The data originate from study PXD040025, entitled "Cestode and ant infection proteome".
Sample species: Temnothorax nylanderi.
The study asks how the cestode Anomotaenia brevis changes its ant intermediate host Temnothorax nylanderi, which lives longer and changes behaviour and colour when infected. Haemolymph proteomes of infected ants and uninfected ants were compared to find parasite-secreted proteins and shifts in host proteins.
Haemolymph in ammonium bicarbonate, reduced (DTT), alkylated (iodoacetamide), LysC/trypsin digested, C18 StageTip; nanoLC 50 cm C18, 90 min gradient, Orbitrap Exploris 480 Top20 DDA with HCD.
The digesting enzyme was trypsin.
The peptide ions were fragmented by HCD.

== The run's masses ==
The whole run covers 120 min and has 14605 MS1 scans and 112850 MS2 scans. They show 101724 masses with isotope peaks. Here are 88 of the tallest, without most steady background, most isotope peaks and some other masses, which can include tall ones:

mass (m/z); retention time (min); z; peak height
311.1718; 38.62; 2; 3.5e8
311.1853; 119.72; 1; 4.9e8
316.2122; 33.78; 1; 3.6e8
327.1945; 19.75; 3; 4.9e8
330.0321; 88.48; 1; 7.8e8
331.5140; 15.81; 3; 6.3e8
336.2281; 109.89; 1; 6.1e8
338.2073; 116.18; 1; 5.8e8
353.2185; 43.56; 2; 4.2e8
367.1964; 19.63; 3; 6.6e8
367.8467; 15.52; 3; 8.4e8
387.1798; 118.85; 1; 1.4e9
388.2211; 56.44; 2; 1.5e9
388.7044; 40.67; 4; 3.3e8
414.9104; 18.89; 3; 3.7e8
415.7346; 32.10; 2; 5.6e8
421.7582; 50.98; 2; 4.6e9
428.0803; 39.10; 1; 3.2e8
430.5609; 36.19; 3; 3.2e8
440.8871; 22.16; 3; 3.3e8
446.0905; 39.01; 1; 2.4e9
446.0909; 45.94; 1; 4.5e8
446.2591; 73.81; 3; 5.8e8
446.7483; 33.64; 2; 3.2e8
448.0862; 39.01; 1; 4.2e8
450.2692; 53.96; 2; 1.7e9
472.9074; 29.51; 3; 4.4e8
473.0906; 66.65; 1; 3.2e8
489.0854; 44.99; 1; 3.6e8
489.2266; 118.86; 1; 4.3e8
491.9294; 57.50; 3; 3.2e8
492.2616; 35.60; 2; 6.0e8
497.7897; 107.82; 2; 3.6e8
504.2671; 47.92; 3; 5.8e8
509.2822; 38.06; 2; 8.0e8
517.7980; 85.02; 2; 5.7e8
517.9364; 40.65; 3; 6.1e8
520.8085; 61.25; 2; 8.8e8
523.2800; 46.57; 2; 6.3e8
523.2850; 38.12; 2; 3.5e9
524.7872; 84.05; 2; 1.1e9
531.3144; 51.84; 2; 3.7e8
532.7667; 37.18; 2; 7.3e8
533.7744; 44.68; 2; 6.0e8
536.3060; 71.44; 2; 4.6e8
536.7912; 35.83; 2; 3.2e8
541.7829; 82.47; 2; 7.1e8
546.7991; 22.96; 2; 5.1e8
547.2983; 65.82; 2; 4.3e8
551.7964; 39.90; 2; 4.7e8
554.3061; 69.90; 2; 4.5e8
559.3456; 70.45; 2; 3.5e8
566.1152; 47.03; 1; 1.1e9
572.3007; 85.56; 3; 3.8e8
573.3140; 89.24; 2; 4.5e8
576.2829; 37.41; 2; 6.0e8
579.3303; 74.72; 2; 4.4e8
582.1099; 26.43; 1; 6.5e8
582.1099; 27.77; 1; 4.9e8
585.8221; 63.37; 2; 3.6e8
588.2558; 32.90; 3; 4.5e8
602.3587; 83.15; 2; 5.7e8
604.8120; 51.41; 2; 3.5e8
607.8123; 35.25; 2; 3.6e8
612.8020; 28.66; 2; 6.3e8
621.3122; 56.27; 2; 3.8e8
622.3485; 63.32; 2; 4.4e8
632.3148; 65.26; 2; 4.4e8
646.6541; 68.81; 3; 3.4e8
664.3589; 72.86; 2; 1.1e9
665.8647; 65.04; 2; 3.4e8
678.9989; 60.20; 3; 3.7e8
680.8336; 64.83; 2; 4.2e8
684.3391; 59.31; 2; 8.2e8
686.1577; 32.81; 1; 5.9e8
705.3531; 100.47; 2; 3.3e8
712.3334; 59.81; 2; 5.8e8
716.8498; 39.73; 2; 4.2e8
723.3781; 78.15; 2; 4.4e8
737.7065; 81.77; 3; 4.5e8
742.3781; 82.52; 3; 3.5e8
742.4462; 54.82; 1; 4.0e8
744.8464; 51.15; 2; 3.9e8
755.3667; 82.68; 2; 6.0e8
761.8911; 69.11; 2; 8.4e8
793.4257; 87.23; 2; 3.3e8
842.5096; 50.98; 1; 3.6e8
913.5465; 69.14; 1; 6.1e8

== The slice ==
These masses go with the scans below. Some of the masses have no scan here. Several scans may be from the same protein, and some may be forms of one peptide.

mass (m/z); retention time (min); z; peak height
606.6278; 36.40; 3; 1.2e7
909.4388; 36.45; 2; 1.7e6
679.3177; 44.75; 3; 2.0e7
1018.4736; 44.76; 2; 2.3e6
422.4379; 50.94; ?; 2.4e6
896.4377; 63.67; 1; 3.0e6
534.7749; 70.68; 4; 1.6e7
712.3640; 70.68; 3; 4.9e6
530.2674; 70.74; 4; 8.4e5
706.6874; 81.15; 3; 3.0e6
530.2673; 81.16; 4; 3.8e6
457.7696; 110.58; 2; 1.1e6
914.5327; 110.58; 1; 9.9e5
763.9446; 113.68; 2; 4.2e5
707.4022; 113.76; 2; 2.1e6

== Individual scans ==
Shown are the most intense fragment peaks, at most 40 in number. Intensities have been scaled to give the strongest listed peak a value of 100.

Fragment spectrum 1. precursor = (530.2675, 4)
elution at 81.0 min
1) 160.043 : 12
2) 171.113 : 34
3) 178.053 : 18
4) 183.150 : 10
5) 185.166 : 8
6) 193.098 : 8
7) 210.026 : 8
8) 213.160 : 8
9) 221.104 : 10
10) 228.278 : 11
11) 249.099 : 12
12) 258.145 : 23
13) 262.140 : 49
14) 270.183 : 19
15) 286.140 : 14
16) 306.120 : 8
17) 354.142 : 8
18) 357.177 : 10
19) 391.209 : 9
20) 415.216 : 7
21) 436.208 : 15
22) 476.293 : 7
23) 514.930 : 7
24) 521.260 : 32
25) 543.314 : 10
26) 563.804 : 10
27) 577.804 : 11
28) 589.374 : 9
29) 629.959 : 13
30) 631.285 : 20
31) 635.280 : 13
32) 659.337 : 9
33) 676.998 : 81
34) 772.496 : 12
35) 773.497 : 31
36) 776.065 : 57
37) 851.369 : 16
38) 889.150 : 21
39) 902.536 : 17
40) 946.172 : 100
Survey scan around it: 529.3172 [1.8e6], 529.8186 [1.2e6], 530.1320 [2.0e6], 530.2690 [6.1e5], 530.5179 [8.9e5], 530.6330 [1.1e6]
Call: [Gln->pyro-Glu]-QHGITDVHIGLIGYAEHM[Oxidation]K (prob. 0.90)
Peak labels: 221.104 = a2, 249.099 = b2, 306.120 = b3, 436.208 = b8++, 521.260 = b10++, 577.804 = b11++, 631.285 = y5, 635.280 = b6, 851.369 = y7

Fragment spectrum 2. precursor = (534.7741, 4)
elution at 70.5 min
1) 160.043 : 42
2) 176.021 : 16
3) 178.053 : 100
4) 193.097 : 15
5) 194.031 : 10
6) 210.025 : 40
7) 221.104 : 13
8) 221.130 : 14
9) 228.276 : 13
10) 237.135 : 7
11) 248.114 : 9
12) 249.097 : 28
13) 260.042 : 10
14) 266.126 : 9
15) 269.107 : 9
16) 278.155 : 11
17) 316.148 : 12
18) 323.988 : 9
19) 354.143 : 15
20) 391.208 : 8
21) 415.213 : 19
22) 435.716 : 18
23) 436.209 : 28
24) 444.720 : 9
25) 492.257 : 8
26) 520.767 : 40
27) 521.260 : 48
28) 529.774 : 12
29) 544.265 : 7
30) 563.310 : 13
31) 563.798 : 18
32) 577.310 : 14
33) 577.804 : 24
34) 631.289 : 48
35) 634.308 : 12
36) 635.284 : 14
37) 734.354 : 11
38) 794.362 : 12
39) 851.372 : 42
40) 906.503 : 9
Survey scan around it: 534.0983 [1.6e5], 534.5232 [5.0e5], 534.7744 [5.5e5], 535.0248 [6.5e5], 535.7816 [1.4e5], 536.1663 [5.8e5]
Call: QHGITDVHIGLIGYAEHM[Oxidation]K picked at isotope +1 (prob. 0.90)
Peak labels: 237.135 = internal-VH, 248.114 = b2-H2O, 249.097 = b2-NH3, 266.126 = b2, 316.148 = y5++, 391.208 = b11+++, 435.716 = b8-H2O++, 436.209 = b8-NH3++, 444.720 = b8++, 492.257 = b9-H2O++, 520.767 = b10-H2O++, 521.260 = b10-NH3++, 529.774 = b10++, 577.310 = b11-H2O++, 577.804 = b11-NH3++, 631.289 = y5, 635.284 = b6-NH3, 734.354 = b7-NH3, 794.362 = y6, 851.372 = y7

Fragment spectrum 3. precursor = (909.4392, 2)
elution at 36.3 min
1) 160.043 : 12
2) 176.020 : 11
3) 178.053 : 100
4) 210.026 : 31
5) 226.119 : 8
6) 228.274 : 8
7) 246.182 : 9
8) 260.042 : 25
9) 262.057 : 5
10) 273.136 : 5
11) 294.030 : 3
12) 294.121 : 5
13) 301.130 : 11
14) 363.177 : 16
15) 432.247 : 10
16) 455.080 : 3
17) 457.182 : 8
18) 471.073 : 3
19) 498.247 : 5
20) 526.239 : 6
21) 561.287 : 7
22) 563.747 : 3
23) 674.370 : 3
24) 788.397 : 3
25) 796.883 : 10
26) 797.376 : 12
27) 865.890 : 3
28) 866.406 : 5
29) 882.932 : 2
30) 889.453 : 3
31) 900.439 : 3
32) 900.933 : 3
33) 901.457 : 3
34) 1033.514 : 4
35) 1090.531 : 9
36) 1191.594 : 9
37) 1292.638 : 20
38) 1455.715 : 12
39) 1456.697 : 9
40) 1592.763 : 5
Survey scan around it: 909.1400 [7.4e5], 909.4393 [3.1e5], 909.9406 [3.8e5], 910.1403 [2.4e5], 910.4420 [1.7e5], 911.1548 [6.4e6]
Call: PQHYTTGGSTNIEGEVK (prob. 0.99)
Peak labels: 226.119 = b2, 246.182 = y2, 363.177 = b3, 432.247 = y4, 498.247 = a4, 526.239 = b4, 561.287 = y5, 563.747 = b11-H2O++, 674.370 = y6, 796.883 = y15++, 889.453 = y8, 900.439 = parent-H2O++, 900.933 = parent-NH3++, 1033.514 = y10, 1090.531 = y11, 1191.594 = y12, 1292.638 = y13, 1455.715 = y14, 1592.763 = y15

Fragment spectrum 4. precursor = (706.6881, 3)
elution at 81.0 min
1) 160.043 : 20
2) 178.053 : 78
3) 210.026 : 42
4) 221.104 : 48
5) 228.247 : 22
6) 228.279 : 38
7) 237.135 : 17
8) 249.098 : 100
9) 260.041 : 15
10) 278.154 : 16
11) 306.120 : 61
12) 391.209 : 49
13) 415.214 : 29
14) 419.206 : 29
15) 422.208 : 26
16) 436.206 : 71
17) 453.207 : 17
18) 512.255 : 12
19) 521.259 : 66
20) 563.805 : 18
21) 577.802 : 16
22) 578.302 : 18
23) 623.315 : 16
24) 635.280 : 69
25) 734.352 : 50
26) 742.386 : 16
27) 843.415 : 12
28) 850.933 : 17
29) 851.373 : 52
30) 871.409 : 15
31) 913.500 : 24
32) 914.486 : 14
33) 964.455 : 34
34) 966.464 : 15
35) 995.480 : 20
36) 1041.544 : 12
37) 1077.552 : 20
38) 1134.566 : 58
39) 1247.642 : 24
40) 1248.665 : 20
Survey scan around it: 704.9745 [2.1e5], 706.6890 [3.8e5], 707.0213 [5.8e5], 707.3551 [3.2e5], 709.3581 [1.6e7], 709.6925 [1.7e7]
Same neutral mass as scan 1, in a different charge state and at about the same time. The peaks in common include that scan's b2, b3, b6, b8++, b10++, b11++ and y7.
Call: [Gln->pyro-Glu]-QHGITDVHIGLIGYAEHM[Oxidation]K (prob. 0.95)
Peak labels: 221.104 = a2, 237.135 = internal-VH, 249.098 = b2, 306.120 = b3, 391.209 = a4, 419.206 = b4, 436.206 = b8++, 453.207 = internal-TDVH, 512.255 = b10-H2O++, 521.259 = b10++, 577.802 = b11++, 578.302 = b11++ isotope, 635.280 = b6, 734.352 = b7, 742.386 = y13++, 843.415 = a8, 851.373 = y7, 871.409 = b8, 964.455 = y8, 1077.552 = y9, 1134.566 = y10, 1247.642 = y11

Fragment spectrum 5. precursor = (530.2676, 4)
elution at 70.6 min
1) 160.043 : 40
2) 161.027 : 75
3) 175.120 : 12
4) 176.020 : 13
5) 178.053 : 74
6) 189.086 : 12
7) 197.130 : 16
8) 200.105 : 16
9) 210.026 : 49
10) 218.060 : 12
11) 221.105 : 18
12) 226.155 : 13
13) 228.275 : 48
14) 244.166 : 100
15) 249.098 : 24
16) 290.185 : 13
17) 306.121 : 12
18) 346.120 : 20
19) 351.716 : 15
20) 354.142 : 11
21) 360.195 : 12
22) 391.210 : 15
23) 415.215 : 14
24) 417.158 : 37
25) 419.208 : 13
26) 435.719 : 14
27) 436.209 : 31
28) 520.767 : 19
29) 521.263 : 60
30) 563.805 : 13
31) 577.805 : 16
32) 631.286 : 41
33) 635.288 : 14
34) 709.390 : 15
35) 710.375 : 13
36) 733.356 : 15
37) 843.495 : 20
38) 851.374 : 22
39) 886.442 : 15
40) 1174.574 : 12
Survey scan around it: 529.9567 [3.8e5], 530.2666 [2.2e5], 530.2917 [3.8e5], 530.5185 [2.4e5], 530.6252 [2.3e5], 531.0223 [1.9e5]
Same precursor as scan 1, but 10 min earlier. The peaks in common include scan 1's b2, b3, b6, b8++, b10++, b11++, y5 and y7.
Call: [Gln->pyro-Glu]-QHGITDVHIGLIGYAEHM[Oxidation]K (prob. 0.99)
Peak labels: 221.105 = a2, 249.098 = b2, 306.121 = b3, 391.210 = a4, 419.208 = b4, 436.209 = b8++, 521.263 = b10++, 577.805 = b11++, 631.286 = y5, 635.288 = b6, 851.374 = y7

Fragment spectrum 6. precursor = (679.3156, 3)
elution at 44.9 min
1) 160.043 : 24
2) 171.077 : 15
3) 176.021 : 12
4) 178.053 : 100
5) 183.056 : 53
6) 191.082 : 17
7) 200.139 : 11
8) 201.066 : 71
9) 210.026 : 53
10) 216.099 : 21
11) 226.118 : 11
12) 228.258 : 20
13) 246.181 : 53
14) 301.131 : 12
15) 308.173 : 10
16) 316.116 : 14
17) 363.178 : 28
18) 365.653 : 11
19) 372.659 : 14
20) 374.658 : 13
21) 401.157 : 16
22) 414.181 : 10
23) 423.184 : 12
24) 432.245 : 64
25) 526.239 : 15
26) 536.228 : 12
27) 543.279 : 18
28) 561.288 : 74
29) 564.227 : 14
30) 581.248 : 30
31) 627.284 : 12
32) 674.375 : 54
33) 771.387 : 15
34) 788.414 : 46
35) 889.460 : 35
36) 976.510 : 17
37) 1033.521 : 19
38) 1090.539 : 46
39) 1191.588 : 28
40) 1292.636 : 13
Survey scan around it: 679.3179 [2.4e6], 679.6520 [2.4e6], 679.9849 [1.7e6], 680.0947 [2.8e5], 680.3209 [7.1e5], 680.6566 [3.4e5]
Compared with scan 3, this peptide measures about 218.06 Da heavier. The peaks in common include that scan's y4, y5, y6, y8, y10, y11, y12 and y13. Moved by the same mass: scan 3's b3 to 581.248 (b4 here).
Call: W[Dioxidation]PQHYTTGGSTNIEGEVK (prob. 0.85)
Peak labels: 191.082 = a1, 216.099 = internal-TN, 226.118 = internal-PQ, 246.181 = y2, 301.131 = internal-HY, 316.116 = internal-EGE, 363.178 = internal-PQH, 372.659 = b5++, 414.181 = b6-H2O++, 423.184 = b6++, 432.245 = y4, 526.239 = internal-PQHY, 543.279 = y5-H2O, 561.288 = y5, 564.227 = b4-NH3, 581.248 = b4, 674.375 = y6, 771.387 = y7-NH3, 788.414 = y7, 889.460 = y8, 1033.521 = y10, 1090.539 = y11, 1191.588 = y12, 1292.636 = y13

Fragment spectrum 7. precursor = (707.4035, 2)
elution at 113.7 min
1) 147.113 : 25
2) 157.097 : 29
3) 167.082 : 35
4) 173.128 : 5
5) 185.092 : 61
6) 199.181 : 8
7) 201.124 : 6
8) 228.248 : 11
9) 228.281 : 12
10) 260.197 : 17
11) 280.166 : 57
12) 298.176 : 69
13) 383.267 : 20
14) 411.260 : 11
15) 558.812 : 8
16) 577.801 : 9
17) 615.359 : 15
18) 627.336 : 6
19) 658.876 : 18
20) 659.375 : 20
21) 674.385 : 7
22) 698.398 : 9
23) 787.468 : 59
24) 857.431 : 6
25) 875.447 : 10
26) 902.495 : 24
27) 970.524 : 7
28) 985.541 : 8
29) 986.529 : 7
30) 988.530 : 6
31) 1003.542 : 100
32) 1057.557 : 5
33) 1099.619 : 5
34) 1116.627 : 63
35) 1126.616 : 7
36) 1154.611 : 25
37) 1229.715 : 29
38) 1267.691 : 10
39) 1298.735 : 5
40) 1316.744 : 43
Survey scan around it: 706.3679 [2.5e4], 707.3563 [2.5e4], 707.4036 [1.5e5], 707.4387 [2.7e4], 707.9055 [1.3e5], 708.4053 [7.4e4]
Call: PSLITDLREELK (prob. 0.99)
Peak labels: 147.113 = y1, 157.097 = a2, 167.082 = b2-H2O, 173.128 = internal-SL-CO, 185.092 = b2, 201.124 = internal-SL, 260.197 = y2, 280.166 = b3-H2O, 298.176 = b3, 383.267 = a4, 411.260 = b4, 558.812 = y9++, 577.801 = b10++, 615.359 = y10++, 627.336 = b6, 658.876 = y11++, 659.375 = y11++ isotope, 674.385 = y5, 698.398 = parent-H2O++, 787.468 = y6, 902.495 = y7, 985.541 = y8-H2O, 1003.542 = y8, 1116.627 = y9, 1126.616 = a10, 1154.611 = b10, 1229.715 = y10, 1267.691 = b11, 1298.735 = y11-H2O, 1316.744 = y11

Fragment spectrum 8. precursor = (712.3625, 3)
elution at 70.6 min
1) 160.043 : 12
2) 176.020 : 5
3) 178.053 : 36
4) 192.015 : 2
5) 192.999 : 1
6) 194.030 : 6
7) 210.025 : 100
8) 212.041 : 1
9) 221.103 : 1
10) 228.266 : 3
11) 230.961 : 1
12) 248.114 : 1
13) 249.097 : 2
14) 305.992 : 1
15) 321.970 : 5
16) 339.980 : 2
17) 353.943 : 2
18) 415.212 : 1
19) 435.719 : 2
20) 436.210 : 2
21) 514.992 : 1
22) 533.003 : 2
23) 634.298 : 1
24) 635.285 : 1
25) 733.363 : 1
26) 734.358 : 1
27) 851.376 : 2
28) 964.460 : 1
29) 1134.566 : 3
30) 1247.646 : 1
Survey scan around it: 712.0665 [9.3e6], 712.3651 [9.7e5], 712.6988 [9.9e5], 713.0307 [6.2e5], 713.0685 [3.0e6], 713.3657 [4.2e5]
Against scan 4, this peptide measures about 17.02 Da heavier. Shared peaks include that scan's y7, y8, y10 and y11.
Call: QHGITDVHIGLIGYAEHM[Oxidation]K (prob. 0.60)
Peak labels: 248.114 = b2-H2O, 249.097 = b2-NH3, 435.719 = b8-H2O++, 436.210 = b8-NH3++, 634.298 = b6-H2O, 635.285 = b6-NH3, 733.363 = b7-H2O, 734.358 = b7-NH3, 851.376 = y7, 964.460 = y8, 1134.566 = y10, 1247.646 = y11

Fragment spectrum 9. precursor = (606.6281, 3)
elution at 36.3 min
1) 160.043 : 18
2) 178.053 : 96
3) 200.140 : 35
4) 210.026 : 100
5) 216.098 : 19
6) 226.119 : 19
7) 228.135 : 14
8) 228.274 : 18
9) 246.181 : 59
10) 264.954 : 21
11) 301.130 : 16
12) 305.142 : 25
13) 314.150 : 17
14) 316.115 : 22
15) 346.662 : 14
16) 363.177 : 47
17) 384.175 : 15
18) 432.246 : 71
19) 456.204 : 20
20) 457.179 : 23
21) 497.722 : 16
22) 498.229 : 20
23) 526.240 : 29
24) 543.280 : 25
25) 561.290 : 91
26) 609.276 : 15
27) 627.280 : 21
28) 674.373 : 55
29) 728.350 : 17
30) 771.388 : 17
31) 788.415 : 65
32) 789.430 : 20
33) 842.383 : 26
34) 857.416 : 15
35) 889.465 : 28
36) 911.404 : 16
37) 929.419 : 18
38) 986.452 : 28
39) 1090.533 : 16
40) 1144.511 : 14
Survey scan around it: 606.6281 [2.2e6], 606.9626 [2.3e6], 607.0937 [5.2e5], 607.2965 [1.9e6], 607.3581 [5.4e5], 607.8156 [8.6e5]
The same neutral mass as scan 3, in a different charge state and at about the same time. The peaks in common include that scan's b3, b4, y2, y4, y5, y6, y8 and y11.
Call: PQHYTTGGSTNIEGEVK (prob. 0.99)
Peak labels: 200.140 = internal-NI-CO, 216.098 = internal-TN, 226.119 = b2, 228.135 = internal-NI, 246.181 = y2, 301.130 = internal-HY, 305.142 = b5-H2O++, 314.150 = b5++, 316.115 = internal-EGE, 363.177 = b3, 384.175 = b7-H2O++, 432.246 = y4, 456.204 = b9-H2O++, 526.240 = b4, 543.280 = y5-H2O, 561.290 = y5, 609.276 = b5-H2O, 627.280 = b5, 674.373 = y6, 728.350 = b6, 771.388 = y7-NH3, 788.415 = y7, 842.383 = b8, 889.465 = y8, 911.404 = b9-H2O, 929.419 = b9, 1090.533 = y11, 1144.511 = b11

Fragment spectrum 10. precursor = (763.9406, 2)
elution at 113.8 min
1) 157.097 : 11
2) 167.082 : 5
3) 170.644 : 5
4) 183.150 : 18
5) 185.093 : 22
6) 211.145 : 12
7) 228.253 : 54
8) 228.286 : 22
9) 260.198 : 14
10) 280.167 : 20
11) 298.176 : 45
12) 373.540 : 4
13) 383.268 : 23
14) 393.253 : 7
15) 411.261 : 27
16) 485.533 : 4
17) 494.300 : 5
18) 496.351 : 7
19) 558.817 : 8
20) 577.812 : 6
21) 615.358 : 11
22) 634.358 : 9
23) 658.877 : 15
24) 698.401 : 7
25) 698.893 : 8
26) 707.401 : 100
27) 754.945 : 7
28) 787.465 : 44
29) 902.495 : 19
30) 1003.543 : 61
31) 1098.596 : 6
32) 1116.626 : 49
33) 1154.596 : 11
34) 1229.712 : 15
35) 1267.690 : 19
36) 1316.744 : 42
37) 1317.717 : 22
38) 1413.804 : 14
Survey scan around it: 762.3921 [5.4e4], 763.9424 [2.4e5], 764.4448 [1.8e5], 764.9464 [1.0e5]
Against scan 7, this peptide measures about 113.07 Da heavier. Shared peaks include scan 7's y7, y8, y9, y9++, y10, y10++, y11 and y11++. Moved by the same mass: that scan's b3 to 411.261 (b4 here), b10 to 1267.690 (b11 here).
Call: IPSLITDLREELK (prob. 0.99)
Peak labels: 157.097 = internal-PS-CO, 167.082 = internal-PS-H2O, 183.150 = a2, 185.093 = internal-PS, 211.145 = b2, 260.198 = y2, 280.167 = b3-H2O, 298.176 = b3, 383.268 = a4, 393.253 = b4-H2O, 411.261 = b4, 558.817 = y9++, 615.358 = y10++, 658.877 = y11++, 698.401 = y12-H2O++, 698.893 = y12-NH3++, 707.401 = y12++, 754.945 = parent-H2O++, 787.465 = y6, 902.495 = y7, 1003.543 = y8, 1116.626 = y9, 1229.712 = y10, 1267.690 = b11, 1316.744 = y11, 1413.804 = y12

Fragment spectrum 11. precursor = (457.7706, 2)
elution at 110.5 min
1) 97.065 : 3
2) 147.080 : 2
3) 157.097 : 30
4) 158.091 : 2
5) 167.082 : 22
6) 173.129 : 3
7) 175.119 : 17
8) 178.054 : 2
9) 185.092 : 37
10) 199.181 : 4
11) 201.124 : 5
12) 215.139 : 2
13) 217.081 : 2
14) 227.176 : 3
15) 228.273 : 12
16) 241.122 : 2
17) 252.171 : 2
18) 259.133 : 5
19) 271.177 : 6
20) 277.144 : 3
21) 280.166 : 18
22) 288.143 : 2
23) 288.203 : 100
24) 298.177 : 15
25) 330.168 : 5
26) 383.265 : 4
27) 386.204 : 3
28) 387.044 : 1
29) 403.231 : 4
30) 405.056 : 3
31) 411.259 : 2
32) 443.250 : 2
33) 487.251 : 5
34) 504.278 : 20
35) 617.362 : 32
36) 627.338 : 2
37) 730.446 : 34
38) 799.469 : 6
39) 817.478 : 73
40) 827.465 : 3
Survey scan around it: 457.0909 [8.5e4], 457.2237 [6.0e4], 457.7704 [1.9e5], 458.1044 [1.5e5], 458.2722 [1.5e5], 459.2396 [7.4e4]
Compared with scan 7, the neutral mass is about 499.27 Da lighter. Recurring here: that scan's b2, b3, b4 and b6. Moved by the same mass: scan 7's y5 to 175.119 (y1 here), y6 to 288.203 (y2 here), y7 to 403.231 (y3 here), y8 to 504.278 (y4 here), y9 to 617.362 (y5 here).
Call: PSLITDLR (prob. 0.99)
Peak labels: 157.097 = a2, 158.091 = y1-NH3, 167.082 = b2-H2O, 173.129 = internal-SL-CO, 175.119 = y1, 185.092 = b2, 199.181 = internal-LI-CO, 201.124 = internal-SL, 215.139 = internal-IT, 217.081 = internal-TD, 227.176 = internal-LI, 271.177 = y2-NH3, 280.166 = b3-H2O, 288.203 = y2, 298.177 = b3, 330.168 = internal-ITD, 383.265 = a4, 386.204 = y3-NH3, 403.231 = y3, 411.259 = b4, 443.250 = internal-LITD, 487.251 = y4-NH3, 504.278 = y4, 617.362 = y5, 627.338 = b6, 730.446 = y6, 799.469 = y7-H2O, 817.478 = y7

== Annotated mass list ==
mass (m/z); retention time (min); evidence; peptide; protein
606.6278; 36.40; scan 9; PQHYTTGGSTNIEGEVK; Apolipophorins (A0A4S2KSG0)
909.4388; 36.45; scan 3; PQHYTTGGSTNIEGEVK; Apolipophorins (A0A4S2KSG0)
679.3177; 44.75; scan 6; W[Dioxidation]PQHYTTGGSTNIEGEVK; Apolipophorins (A0A4S2KSG0)
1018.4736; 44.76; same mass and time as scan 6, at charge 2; W[Dioxidation]PQHYTTGGSTNIEGEVK; Apolipophorins (A0A4S2KSG0)
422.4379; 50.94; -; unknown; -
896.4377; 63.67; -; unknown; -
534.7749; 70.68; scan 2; QHGITDVHIGLIGYAEHM[Oxidation]K picked at isotope +1; Apolipophorins (A0A4S2KSG0)
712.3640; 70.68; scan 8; QHGITDVHIGLIGYAEHM[Oxidation]K (uncertain); Apolipophorins (A0A4S2KSG0), if the peptide is right
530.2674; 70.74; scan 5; [Gln->pyro-Glu]-QHGITDVHIGLIGYAEHM[Oxidation]K; Apolipophorins (A0A4S2KSG0)
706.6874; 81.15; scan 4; [Gln->pyro-Glu]-QHGITDVHIGLIGYAEHM[Oxidation]K; Apolipophorins (A0A4S2KSG0)
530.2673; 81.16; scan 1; [Gln->pyro-Glu]-QHGITDVHIGLIGYAEHM[Oxidation]K; Apolipophorins (A0A4S2KSG0)
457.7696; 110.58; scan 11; PSLITDLR; Apolipophorins (A0A4S2KSG0)
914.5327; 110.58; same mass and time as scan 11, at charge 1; PSLITDLR; Apolipophorins (A0A4S2KSG0)
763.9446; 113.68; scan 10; IPSLITDLREELK; Apolipophorins (A0A4S2KSG0)
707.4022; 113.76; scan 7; PSLITDLREELK; Apolipophorins (A0A4S2KSG0)

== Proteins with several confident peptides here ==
- Scans 1, 2, 3, 4, 5, 6, 7, 9, 10 and 11: 6 peptides of Apolipophorins (DBV15_00558, A0A4S2KSG0, Temnothorax longispinosus). These scans cover residues 3151-3200 of its 3437 residues. Scan 8 may belong here too.